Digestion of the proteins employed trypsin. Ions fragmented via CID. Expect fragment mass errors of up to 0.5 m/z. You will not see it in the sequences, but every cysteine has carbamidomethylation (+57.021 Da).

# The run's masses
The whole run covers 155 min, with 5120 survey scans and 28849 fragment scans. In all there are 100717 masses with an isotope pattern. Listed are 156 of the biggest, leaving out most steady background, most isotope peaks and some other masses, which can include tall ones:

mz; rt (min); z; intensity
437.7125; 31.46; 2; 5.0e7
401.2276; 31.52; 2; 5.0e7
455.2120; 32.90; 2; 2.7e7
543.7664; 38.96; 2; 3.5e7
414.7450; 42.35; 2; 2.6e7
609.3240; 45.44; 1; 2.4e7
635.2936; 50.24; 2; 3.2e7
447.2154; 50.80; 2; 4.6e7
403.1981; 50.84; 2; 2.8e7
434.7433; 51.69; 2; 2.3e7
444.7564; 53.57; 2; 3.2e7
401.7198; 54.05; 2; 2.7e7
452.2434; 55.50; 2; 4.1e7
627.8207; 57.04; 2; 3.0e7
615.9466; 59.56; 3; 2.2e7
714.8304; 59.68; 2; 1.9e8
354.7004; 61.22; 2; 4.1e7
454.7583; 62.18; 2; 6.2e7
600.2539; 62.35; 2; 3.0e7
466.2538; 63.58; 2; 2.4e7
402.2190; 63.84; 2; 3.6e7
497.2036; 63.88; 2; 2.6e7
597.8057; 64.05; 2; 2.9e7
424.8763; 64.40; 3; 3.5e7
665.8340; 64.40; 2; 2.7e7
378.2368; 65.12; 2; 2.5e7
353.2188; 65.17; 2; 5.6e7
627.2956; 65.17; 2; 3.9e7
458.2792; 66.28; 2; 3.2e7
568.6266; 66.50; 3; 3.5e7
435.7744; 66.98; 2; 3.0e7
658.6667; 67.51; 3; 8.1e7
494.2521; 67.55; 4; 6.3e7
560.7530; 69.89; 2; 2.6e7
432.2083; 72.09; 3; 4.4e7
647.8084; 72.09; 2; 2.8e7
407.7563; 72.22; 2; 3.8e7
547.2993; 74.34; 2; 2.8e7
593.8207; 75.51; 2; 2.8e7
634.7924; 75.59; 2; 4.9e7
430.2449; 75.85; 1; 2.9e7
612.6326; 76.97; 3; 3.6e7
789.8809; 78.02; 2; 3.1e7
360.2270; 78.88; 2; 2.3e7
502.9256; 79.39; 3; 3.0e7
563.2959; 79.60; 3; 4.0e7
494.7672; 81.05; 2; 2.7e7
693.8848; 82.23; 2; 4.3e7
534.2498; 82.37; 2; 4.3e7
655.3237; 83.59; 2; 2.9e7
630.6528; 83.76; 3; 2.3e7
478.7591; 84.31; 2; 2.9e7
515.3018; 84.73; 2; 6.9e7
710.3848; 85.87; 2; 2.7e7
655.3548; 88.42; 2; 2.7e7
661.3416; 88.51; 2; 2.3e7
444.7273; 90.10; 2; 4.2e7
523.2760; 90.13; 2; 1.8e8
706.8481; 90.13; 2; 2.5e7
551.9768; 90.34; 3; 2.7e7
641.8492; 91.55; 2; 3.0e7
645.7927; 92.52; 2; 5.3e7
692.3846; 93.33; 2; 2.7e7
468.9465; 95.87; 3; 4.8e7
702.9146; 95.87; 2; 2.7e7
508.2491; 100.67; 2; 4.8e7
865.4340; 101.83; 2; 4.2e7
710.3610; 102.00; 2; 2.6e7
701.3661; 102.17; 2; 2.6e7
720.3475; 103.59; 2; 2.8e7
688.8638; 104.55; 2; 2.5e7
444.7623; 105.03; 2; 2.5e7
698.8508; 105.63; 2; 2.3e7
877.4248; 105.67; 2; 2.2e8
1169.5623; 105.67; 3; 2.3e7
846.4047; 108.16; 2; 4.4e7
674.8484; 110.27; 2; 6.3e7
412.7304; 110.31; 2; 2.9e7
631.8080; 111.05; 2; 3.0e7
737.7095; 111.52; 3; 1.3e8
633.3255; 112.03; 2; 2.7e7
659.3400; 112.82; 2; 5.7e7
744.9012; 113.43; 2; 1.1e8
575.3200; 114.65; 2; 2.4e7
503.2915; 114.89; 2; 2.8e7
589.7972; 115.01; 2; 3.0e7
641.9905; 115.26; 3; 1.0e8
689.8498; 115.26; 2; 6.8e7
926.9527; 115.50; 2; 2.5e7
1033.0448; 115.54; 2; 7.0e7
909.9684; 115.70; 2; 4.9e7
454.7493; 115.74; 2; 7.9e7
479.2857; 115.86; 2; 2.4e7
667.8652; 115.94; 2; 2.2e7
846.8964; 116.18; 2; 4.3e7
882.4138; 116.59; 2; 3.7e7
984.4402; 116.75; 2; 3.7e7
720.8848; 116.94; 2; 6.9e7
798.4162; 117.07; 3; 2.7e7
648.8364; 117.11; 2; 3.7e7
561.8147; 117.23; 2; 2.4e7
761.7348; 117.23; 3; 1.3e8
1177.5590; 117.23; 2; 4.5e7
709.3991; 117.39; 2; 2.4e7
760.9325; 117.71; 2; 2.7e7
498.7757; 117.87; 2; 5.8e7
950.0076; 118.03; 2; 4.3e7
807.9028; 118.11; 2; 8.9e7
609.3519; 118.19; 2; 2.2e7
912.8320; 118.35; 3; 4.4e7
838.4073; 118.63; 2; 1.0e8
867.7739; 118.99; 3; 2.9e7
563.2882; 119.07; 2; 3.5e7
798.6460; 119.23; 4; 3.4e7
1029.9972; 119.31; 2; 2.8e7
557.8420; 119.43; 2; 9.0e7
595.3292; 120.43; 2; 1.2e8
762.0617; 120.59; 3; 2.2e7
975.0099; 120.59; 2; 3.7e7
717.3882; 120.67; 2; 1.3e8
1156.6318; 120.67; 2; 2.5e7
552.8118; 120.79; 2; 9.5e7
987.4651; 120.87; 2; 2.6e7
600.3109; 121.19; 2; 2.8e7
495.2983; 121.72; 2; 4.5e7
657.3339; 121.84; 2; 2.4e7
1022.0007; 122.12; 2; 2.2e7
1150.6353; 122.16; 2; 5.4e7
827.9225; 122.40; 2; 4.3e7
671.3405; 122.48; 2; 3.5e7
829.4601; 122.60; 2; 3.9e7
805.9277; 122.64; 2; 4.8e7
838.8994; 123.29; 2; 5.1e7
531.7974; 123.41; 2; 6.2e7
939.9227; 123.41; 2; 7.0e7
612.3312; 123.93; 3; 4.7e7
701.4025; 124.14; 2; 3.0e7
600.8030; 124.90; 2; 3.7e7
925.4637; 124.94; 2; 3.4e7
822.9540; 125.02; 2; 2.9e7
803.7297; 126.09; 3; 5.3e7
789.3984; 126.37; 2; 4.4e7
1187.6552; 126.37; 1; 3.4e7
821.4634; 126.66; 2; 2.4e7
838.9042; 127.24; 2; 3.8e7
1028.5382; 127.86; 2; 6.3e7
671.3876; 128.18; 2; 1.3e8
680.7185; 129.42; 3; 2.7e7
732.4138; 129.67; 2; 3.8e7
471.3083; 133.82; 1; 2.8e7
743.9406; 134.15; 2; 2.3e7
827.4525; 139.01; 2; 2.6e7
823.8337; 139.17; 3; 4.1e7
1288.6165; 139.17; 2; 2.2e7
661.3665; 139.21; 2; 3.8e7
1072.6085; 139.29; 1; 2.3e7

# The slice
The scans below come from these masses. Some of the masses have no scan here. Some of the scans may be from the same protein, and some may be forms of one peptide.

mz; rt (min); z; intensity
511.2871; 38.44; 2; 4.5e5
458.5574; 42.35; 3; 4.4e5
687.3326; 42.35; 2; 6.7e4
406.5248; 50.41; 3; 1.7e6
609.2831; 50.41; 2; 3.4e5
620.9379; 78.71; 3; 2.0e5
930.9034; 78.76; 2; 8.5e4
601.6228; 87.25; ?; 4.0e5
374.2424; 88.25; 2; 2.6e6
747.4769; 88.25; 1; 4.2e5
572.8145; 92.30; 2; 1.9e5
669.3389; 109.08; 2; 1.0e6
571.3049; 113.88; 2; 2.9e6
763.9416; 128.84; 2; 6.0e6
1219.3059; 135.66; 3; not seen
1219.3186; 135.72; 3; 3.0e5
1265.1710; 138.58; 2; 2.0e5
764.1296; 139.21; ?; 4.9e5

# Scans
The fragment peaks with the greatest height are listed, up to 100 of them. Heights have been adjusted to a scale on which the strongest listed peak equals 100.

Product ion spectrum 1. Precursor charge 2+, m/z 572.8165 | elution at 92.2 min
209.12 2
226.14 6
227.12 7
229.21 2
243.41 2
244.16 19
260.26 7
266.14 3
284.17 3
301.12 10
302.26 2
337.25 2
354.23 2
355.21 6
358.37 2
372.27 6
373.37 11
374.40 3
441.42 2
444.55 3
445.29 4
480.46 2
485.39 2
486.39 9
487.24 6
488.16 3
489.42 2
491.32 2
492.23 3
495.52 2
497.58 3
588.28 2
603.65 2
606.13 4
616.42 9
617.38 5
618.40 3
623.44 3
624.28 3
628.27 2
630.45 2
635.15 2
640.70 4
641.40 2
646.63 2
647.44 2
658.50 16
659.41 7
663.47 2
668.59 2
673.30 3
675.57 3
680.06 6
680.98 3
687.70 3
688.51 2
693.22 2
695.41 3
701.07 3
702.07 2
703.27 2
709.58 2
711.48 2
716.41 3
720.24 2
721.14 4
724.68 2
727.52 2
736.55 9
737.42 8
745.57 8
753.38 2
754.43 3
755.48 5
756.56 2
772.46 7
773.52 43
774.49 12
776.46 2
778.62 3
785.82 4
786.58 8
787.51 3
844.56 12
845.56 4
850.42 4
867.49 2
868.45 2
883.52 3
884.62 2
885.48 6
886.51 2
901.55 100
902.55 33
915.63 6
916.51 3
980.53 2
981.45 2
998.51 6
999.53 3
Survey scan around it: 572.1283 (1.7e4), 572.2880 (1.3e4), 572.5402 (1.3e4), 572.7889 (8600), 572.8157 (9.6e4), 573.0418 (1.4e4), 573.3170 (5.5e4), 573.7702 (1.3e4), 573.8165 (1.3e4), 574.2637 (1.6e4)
Sequence: DQGADTALLIK
Confidence: 99%
Labelled peaks:
901.55 y(9)
773.52 y(7)
902.55 y(9) M+1
244.16 b(2)
658.50 y(6)
844.56 y(8)
774.49 y(7) M+1
373.37 y(3)
301.12 b(3)
486.39 y(4)
227.12 b(2)-NH3
260.26 y(2)
772.46 b(8)
226.14 b(2)-H2O
487.24 b(5)
998.51 b(10)
372.27 b(4)
885.48 b(9)
355.21 b(4)-NH3
845.56 y(8) M+1
999.53 b(10) M+1
754.43 b(8)-H2O
284.17 b(3)-NH3
374.40 y(3) M+1
488.16 b(5) M+1
868.45 b(9)-NH3
980.53 b(10)-H2O
886.51 b(9) M+1
354.23 b(4)-H2O
867.49 b(9)-H2O
588.28 b(6)

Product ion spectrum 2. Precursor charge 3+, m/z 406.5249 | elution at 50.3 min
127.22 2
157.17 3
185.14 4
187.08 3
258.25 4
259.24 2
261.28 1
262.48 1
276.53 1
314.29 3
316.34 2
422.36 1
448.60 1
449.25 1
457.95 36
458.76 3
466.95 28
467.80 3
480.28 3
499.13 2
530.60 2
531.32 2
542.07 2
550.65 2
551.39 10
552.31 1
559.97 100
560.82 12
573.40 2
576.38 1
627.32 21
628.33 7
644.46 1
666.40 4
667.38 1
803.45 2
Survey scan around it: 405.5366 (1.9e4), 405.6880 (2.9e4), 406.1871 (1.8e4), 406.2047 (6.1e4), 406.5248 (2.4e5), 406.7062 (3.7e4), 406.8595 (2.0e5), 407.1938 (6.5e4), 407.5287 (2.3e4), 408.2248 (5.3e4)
Sequence: VWEHDEQFK
Confidence: 99%
Labelled peaks:
559.97 y(8)++
457.95 y(7)-H2O++
466.95 y(7)++
551.39 y(4)
258.25 a(2)
666.40 y(5)

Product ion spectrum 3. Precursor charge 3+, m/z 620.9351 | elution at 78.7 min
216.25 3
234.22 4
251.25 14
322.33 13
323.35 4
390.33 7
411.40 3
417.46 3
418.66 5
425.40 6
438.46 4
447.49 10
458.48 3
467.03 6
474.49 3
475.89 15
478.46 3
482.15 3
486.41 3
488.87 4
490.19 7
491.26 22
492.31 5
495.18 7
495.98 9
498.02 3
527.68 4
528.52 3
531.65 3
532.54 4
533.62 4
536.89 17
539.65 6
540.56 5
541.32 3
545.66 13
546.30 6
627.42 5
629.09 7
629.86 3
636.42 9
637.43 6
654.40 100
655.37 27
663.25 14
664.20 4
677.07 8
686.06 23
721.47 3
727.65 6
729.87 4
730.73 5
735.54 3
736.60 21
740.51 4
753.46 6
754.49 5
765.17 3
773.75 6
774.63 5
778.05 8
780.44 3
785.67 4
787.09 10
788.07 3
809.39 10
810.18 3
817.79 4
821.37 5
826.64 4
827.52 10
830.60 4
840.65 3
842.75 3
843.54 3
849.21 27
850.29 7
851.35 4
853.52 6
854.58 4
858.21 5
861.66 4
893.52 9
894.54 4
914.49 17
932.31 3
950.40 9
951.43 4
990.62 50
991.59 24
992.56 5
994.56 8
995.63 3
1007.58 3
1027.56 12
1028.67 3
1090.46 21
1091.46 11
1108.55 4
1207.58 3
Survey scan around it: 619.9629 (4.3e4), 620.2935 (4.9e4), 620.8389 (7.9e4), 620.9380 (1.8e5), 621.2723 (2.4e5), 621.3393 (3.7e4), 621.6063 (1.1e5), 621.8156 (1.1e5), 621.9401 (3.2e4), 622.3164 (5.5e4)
Sequence: HSCDYWTGTVYTTNR
Confidence: 99%
Labelled peaks:
654.40 y(5)
849.21 b(6)
655.37 y(5) M+1
686.06 b(11)++
491.26 y(4)
736.60 b(12)++
1090.46 b(9)-H2O
475.89 b(7)++
663.25 b(5)
545.66 b(9)-H2O++
1091.46 b(9)-H2O M+1
447.49 y(8)-H2O++
787.09 b(13)++
636.42 y(5)-H2O
950.40 b(7)
778.05 b(13)-H2O++
677.07 b(11)-H2O++
390.33 y(3)
850.29 b(6) M+1
753.46 y(6)
492.31 y(4) M+1
1108.55 b(9)
664.20 b(5) M+1
951.43 b(7) M+1
1207.58 b(10)

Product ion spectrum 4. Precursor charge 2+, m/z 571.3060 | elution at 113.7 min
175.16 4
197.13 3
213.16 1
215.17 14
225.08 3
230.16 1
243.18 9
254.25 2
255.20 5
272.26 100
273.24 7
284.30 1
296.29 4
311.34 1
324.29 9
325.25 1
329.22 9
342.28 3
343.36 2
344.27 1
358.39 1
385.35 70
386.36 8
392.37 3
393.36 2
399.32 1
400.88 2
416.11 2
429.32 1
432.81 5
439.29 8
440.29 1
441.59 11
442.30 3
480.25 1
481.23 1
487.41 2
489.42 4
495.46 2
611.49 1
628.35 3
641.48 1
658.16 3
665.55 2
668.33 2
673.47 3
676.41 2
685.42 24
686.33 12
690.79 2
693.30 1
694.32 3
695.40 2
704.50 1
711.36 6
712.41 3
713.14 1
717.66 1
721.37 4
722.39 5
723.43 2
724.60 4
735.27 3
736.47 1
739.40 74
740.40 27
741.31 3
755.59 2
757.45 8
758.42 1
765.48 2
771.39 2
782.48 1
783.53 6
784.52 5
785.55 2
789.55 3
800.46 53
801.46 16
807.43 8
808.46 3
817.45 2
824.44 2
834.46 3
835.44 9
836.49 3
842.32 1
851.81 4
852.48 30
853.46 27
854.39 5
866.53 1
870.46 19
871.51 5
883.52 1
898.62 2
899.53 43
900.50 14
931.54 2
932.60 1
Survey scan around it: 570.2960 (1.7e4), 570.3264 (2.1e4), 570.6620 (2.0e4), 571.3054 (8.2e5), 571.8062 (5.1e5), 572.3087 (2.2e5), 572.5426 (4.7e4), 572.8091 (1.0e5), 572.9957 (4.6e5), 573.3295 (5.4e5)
Sequence: EIVDNWLPR
Confidence: 99%
Labelled peaks:
272.26 y(2)
739.40 b(6)-H2O
385.35 y(3)
800.46 y(6)
899.53 y(7)
852.48 b(7)-H2O
685.42 y(5)
870.46 b(7)
801.46 y(6) M+1
215.17 a(2)
900.50 y(7) M+1
686.33 y(5) M+1
324.29 b(3)-H2O
243.18 b(2)
757.45 b(6)
386.36 y(3) M+1
439.29 b(4)-H2O
783.53 y(6)-NH3
255.20 y(2)-NH3
871.51 b(7) M+1
175.16 y(1)
342.28 b(3)
225.08 b(2)-H2O
254.25 y(2)-H2O
440.29 b(4)-H2O M+1
758.42 b(6) M+1

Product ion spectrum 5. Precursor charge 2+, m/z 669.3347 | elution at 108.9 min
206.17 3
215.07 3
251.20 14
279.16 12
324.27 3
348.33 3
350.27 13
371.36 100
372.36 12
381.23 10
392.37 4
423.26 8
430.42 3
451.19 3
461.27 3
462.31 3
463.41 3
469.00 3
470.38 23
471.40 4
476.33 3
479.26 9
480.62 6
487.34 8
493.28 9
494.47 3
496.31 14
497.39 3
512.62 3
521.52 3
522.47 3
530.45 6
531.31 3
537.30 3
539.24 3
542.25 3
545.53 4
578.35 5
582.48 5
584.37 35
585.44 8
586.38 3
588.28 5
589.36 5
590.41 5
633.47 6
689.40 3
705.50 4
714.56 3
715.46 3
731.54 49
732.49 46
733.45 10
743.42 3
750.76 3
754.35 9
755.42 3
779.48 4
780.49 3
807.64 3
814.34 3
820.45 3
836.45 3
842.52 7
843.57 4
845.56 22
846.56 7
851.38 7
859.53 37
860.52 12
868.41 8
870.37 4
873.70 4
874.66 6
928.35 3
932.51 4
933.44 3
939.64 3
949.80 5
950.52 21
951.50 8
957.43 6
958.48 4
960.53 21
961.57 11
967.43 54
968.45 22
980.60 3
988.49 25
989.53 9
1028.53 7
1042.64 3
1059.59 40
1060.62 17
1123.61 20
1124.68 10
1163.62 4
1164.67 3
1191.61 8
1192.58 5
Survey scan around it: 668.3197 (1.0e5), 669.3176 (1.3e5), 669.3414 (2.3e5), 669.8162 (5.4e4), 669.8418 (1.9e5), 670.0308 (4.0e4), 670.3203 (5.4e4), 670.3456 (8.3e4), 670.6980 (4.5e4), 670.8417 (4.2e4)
Sequence: MFAEQFNVPVR
Confidence: 99%
Labelled peaks:
371.36 y(3)
967.43 b(8)
731.54 y(6)
1059.59 y(9)
859.53 y(7)
584.37 y(5)
988.49 y(8)
470.38 y(4)
968.45 b(8) M+1
950.52 b(8)-NH3
1060.62 y(9) M+1
251.20 a(2)
350.27 b(3)
860.52 y(7) M+1
279.16 b(2)
372.36 y(3) M+1
479.26 b(4)
754.35 b(6)
989.53 y(8) M+1
951.50 b(8)-NH3 M+1
868.41 b(7)
585.44 y(5) M+1
851.38 b(7)-NH3
842.52 y(7)-NH3
589.36 b(5)-H2O
1163.62 b(10)
843.57 y(7)-NH3 M+1
471.40 y(4) M+1
461.27 b(4)-H2O
1042.64 y(9)-NH3
451.19 a(4)
1164.67 b(10) M+1
755.42 b(6) M+1

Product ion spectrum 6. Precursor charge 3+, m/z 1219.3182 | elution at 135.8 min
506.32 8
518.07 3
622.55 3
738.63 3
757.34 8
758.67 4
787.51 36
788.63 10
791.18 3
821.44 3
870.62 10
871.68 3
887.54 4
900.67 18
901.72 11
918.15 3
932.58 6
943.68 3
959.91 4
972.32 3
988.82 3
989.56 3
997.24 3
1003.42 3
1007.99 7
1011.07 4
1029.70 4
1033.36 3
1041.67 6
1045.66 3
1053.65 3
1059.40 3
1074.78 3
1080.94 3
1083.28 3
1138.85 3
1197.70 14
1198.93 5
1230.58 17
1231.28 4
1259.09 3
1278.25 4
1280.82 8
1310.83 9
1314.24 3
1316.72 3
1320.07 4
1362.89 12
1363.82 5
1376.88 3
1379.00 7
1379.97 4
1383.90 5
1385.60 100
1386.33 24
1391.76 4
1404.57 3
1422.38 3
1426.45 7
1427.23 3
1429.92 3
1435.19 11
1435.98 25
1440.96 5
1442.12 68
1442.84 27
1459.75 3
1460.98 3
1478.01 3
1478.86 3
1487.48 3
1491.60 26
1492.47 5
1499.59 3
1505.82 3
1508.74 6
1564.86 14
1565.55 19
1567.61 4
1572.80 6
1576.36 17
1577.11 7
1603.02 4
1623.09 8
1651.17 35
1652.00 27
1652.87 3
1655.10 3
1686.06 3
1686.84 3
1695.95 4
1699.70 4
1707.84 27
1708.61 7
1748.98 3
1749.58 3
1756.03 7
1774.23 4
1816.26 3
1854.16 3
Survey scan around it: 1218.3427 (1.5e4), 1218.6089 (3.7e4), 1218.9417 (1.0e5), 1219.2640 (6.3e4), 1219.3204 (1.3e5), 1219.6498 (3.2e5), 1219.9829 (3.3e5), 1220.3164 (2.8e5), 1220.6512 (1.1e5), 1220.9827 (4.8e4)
Sequence: NQLGDFVLPIAAIRGEGTSNEYLPAEIPALPSFR
Confidence: 90%
Labelled peaks:
1385.60 y(26)++
1442.12 y(27)++
787.51 y(7)
1651.17 y(31)++
1707.84 y(32)++
1491.60 y(28)++
900.67 y(8)
1230.58 b(23)++
1197.70 y(11)
1564.86 y(29)++
1435.19 b(27)++
901.72 y(8) M+1
788.63 y(7) M+1
1310.83 y(12)
506.32 y(4)
1029.70 y(9)
887.54 b(8)
1603.02 y(14)
1074.78 y(20)++
1314.24 b(25)++

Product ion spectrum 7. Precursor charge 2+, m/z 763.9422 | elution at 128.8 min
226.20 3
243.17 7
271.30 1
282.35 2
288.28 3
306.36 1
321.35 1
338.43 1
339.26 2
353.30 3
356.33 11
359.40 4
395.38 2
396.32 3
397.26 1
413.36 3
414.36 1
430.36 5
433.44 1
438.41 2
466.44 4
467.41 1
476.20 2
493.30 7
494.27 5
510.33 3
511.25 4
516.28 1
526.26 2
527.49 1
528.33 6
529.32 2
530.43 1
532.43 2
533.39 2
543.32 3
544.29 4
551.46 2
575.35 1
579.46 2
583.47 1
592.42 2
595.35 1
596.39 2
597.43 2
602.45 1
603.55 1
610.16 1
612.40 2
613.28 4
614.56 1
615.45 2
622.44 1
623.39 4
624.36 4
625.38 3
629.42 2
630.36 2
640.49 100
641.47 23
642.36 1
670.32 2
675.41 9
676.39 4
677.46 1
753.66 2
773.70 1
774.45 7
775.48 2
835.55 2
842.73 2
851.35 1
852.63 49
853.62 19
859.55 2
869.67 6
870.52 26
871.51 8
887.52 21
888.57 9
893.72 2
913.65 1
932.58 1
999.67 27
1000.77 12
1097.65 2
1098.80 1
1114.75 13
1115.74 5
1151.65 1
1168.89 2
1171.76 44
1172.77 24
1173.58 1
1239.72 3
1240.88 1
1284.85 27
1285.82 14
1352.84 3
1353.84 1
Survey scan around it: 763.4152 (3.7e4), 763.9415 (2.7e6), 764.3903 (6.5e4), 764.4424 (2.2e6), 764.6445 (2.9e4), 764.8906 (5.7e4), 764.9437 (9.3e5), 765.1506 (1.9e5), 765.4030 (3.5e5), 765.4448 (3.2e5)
Sequence: NQLGDFVLPIAAIR
Confidence: 99%
Labelled peaks:
640.49 y(6)
852.63 y(8)
1171.76 y(11)
1284.85 y(12)
999.67 y(9)
870.52 b(8)-NH3
1172.77 y(11) M+1
641.47 y(6) M+1
887.52 b(8)
853.62 y(8) M+1
1285.82 y(12) M+1
1114.75 y(10)
1000.77 y(9) M+1
356.33 b(3)
675.41 b(6)
888.57 b(8) M+1
871.51 b(8)-NH3 M+1
243.17 b(2)
774.45 b(7)
528.33 b(5)
869.67 b(8)-H2O
1115.74 y(10) M+1
430.36 y(4)
623.39 y(6)-NH3
511.25 b(5)-NH3
359.40 y(3)
676.39 b(6) M+1
510.33 b(5)-H2O
396.32 b(4)-NH3
1352.84 b(13)
226.20 b(2)-NH3
1239.72 b(12)
543.32 y(5)
288.28 y(2)
775.48 b(7) M+1
1097.65 b(10)
753.66 y(7)
529.32 b(5) M+1
1353.84 b(13) M+1
1240.88 b(12) M+1
1098.80 b(10) M+1
397.26 b(4)-NH3 M+1

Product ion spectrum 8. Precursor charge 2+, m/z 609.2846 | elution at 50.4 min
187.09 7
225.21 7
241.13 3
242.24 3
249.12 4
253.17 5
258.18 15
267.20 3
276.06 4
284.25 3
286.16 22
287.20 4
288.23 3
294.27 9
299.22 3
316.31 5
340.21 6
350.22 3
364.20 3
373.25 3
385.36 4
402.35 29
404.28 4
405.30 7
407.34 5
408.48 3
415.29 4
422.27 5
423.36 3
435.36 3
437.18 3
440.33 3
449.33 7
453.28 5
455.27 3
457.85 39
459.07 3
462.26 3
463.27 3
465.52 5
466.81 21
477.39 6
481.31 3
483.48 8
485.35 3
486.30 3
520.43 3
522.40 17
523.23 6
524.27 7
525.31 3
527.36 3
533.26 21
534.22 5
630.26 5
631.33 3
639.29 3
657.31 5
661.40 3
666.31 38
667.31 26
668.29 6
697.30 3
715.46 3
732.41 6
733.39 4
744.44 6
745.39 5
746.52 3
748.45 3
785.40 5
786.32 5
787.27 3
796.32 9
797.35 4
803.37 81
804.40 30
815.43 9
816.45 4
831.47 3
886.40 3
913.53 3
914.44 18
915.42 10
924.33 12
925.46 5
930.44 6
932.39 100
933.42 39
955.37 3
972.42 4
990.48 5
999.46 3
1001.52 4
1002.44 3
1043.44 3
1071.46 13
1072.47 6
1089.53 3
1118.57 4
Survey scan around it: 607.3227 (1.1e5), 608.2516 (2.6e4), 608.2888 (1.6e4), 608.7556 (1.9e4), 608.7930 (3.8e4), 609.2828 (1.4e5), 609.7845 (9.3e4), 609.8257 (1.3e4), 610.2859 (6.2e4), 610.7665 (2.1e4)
Sequence: VWEHDEQFK
Confidence: 99%
Labelled peaks:
932.39 y(7)
803.37 y(6)
457.85 y(7)-H2O++
933.42 y(7) M+1
666.31 y(5)
804.40 y(6) M+1
402.35 y(6)++
667.31 b(5)
286.16 b(2)
533.26 y(4)-H2O
466.81 y(7)++
914.44 y(7)-H2O
258.18 a(2)
1071.46 b(8)
924.33 b(7)
294.27 y(2)
796.32 b(6)
668.29 b(5) M+1
1072.47 b(8) M+1
925.46 b(7) M+1
786.32 y(6)-NH3
422.27 y(3)
785.40 y(6)-H2O
415.29 b(3)
1118.57 y(8)
797.35 b(6) M+1
787.27 y(6)-NH3 M+1

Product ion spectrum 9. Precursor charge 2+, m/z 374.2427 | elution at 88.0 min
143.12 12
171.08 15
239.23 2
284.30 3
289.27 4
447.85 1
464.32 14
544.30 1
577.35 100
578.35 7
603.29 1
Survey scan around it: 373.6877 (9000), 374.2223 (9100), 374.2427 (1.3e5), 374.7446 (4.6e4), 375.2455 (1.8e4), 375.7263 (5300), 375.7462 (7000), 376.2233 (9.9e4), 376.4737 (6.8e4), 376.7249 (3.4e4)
Sequence: AVLFLGK
Confidence: 98%
Labelled peaks:
577.35 y(5)
171.08 b(2)
464.32 y(4)
143.12 a(2)
578.35 y(5) M+1
289.27 y(5)++
284.30 b(3)
544.30 b(5)

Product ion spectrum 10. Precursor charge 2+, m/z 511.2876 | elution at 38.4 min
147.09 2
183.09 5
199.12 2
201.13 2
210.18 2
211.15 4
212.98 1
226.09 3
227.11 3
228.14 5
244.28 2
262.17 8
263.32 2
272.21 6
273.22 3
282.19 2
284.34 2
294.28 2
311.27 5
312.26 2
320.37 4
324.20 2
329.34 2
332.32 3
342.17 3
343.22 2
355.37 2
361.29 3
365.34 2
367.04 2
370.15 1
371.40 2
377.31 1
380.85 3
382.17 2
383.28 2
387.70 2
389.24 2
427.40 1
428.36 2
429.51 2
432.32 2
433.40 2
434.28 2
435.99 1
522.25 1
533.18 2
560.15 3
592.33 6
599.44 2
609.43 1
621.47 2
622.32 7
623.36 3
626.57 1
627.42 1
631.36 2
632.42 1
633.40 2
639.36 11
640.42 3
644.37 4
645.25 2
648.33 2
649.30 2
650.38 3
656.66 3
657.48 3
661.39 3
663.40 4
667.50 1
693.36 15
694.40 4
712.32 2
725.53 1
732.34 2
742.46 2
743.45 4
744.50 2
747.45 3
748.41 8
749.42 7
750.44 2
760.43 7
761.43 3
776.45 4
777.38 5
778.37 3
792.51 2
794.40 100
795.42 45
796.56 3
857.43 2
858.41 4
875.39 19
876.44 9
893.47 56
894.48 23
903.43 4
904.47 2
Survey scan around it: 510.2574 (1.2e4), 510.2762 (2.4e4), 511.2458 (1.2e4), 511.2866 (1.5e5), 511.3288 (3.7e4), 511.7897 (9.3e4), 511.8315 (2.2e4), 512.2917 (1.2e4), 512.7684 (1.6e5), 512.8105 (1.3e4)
Sequence: KVTANFVDK
Confidence: 99%
Labelled peaks:
794.40 y(7)
893.47 y(8)
795.42 y(7) M+1
894.48 y(8) M+1
875.39 b(8)
693.36 y(6)
262.17 y(2)
760.43 b(7)
622.32 y(5)
228.14 b(2)
311.27 b(3)-H2O
777.38 y(7)-NH3
644.37 b(6)-NH3
743.45 b(7)-NH3
776.45 y(7)-H2O
211.15 b(2)-NH3
694.40 y(6) M+1
858.41 b(8)-NH3
361.29 y(3)
761.43 b(7) M+1
623.36 y(5) M+1
778.37 y(7)-NH3 M+1
661.39 b(6)
857.43 b(8)-H2O
633.40 a(6)
645.25 b(6)-NH3 M+1
744.50 b(7)-NH3 M+1

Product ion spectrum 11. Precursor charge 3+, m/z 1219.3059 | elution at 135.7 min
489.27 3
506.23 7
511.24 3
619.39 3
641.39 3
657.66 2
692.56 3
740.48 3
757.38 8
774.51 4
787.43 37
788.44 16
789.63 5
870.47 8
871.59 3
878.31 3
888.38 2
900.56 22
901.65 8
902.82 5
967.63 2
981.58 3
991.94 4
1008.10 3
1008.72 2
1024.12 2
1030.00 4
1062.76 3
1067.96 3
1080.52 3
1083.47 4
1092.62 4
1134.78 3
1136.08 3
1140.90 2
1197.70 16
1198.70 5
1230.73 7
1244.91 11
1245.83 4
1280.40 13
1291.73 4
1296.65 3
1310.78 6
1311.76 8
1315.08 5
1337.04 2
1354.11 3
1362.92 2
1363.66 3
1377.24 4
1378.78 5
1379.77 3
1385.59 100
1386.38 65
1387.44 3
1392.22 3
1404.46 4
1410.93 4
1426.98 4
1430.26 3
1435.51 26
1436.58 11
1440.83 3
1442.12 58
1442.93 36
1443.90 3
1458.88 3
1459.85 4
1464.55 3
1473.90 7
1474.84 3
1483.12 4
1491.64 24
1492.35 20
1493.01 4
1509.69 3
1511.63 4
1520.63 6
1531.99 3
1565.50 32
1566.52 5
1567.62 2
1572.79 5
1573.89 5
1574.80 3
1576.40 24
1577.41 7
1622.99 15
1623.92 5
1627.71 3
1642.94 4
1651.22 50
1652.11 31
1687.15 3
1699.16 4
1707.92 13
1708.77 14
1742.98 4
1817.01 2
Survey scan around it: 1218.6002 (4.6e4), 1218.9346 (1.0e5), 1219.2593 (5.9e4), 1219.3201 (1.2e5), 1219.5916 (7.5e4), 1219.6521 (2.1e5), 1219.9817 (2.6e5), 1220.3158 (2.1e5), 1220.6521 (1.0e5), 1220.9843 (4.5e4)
Same precursor as scan 6 and at about the same time. Recurring here: scan 6's y(7), y(8), y(11), y(12), y(26)++, y(27)++, y(28)++ and y(31)++.
Sequence: NQLGDFVLPIAAIRGEGTSNEYLPAEIPALPSFR
Confidence: 99%
Labelled peaks:
1385.59 y(26)++
1442.12 y(27)++
1651.22 y(31)++
787.43 y(7)
1435.51 b(27)++
1491.64 y(28)++
900.56 y(8)
788.44 y(7) M+1
1197.70 y(11)
1280.40 y(24)++
1244.91 y(23)++
901.65 y(8) M+1
870.47 b(8)-NH3
757.38 b(7)-NH3
1473.90 y(13)
506.23 y(4)
1310.78 y(12)
1198.70 y(11) M+1
1378.78 b(26)++
774.51 b(7)
981.58 y(18)++
619.39 y(5)
1474.84 y(13) M+1
489.27 y(4)-NH3
871.59 b(8)-NH3 M+1
511.24 b(5)-NH3

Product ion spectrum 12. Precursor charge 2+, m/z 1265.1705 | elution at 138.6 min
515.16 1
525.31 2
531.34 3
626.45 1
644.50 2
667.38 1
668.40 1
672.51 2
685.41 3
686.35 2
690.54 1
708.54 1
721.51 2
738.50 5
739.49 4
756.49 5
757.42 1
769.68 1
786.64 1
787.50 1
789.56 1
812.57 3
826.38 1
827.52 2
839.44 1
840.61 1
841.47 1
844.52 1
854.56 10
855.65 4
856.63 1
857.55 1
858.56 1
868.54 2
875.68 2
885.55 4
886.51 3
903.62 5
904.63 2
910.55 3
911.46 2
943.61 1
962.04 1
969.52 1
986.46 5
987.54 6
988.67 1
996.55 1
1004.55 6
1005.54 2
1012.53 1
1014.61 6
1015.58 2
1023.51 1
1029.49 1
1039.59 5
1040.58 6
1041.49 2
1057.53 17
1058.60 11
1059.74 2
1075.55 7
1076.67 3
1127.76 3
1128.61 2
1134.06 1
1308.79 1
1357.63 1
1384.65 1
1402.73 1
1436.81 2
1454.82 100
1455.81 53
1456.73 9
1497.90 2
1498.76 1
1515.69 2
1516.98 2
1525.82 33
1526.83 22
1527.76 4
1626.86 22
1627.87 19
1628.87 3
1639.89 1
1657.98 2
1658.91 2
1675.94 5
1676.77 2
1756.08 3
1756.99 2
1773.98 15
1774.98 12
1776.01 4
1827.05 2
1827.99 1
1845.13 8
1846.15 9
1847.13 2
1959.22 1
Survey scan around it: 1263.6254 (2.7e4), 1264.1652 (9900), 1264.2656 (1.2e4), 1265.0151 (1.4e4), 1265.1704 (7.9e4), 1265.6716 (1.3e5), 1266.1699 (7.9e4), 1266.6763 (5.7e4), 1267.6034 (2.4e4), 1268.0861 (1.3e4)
Sequence: NVSLTGLAFTAPDDLCPLLGEVVK
Confidence: 99%
Labelled peaks:
1454.82 y(13)
1455.81 y(13) M+1
1525.82 y(14)
1526.83 y(14) M+1
1626.86 y(15)
1627.87 y(15) M+1
1057.53 b(11)-H2O
1773.98 y(16)
1774.98 y(16) M+1
854.56 y(8)
1846.15 y(17) M+1
1845.13 y(17)
1075.55 b(11)
1014.61 y(9)
987.54 b(10)-NH3
1004.55 b(10)
738.50 b(8)-H2O
756.49 b(8)
986.46 b(10)-H2O
903.62 b(9)
1675.94 b(16)
855.65 y(8) M+1
885.55 b(9)-H2O
1076.67 b(11) M+1
531.34 y(5)
1756.08 y(16)-H2O
685.41 b(7)
1127.76 y(10)
1015.58 y(9) M+1
1676.77 b(16) M+1
1827.05 y(17)-H2O
1515.69 b(15)
1128.61 y(10) M+1
644.50 y(6)
1005.54 b(10) M+1
904.63 b(9) M+1
686.35 b(7) M+1
988.67 b(10)-NH3 M+1
757.42 b(8) M+1

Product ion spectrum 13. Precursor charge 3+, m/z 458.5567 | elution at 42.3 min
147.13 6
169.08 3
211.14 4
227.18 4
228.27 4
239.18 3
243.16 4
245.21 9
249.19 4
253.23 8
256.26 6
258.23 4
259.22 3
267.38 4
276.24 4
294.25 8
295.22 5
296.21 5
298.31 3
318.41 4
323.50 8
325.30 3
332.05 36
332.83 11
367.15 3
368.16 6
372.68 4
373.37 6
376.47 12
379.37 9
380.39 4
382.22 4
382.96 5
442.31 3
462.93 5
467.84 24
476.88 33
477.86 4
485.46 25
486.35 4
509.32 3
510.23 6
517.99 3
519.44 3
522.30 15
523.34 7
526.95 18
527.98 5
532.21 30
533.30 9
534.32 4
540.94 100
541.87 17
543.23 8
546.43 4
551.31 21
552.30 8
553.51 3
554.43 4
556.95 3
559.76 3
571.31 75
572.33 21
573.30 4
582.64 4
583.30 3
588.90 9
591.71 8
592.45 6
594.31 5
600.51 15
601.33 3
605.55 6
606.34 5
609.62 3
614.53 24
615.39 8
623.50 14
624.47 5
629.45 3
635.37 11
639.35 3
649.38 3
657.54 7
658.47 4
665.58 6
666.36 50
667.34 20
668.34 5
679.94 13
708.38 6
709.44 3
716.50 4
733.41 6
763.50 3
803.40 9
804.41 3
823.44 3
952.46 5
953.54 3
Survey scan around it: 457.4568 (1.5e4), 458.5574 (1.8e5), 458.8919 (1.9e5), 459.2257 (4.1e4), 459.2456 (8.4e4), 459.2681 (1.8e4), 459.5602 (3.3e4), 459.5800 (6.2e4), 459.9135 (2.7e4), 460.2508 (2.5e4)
Relative to scan 8, this peptide measures about 156.09 Da heavier. The peaks in common include that scan's y(2), y(5) and y(6). Moved by the same mass: that scan's b(2) to 442.31 (b(3) here), b(3) to 571.31 (b(4) here), b(5) to 823.44 (b(6) here), b(6) to 952.46 (b(7) here).
Sequence: RVWEHDEQFK
Confidence: 99%
Labelled peaks:
540.94 b(8)++
571.31 b(4)
666.36 y(5)
476.88 b(7)++
532.21 b(8)-H2O++ or b(8)-NH3++
614.53 b(9)++
467.84 b(7)-H2O++
572.33 b(4) M+1
551.31 y(4)
667.34 y(5) M+1
600.51 y(9)-H2O++
803.40 y(6)
543.23 a(4)
294.25 y(2)
552.30 y(4) M+1
708.38 b(5)
256.26 b(2)
147.13 y(1)
952.46 b(7)
804.41 y(6) M+1
823.44 b(6)
442.31 b(3)
953.54 b(7) M+1
709.44 b(5) M+1

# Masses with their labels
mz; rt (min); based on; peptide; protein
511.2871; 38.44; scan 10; KVTANFVDK; amn
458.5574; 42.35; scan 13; RVWEHDEQFK; amn
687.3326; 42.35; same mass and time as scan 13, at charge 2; RVWEHDEQFK; amn
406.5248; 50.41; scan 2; VWEHDEQFK; amn
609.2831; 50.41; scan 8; VWEHDEQFK; amn
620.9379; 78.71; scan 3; HSCDYWTGTVYTTNR; amn
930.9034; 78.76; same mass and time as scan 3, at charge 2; HSCDYWTGTVYTTNR; amn
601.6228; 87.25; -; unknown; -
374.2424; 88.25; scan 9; AVLFLGK; amn
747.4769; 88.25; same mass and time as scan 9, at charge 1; AVLFLGK; amn
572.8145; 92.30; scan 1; DQGADTALLIK; Cell wall surface anchor family protein (Q6MPY4)
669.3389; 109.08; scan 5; MFAEQFNVPVR; amn
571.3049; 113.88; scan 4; EIVDNWLPR; amn
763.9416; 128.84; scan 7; NQLGDFVLPIAAIR; amn
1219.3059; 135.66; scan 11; NQLGDFVLPIAAIRGEGTSNEYLPAEIPALPSFR; amn
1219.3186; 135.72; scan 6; NQLGDFVLPIAAIRGEGTSNEYLPAEIPALPSFR; amn
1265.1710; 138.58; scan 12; NVSLTGLAFTAPDDLCPLLGEVVK; PilZ domain-containing protein (Q6MP57)
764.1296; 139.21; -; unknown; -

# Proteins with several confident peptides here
- Scans 2, 3, 4, 5, 6, 7, 8, 9, 10, 11 and 13: 9 peptides of AMP nucleosidase (amn, Q6MNL5). These scans cover residues 6-14, 38-48, 88-94, 102-135, 147-171 and 224-232 of its 257 residues.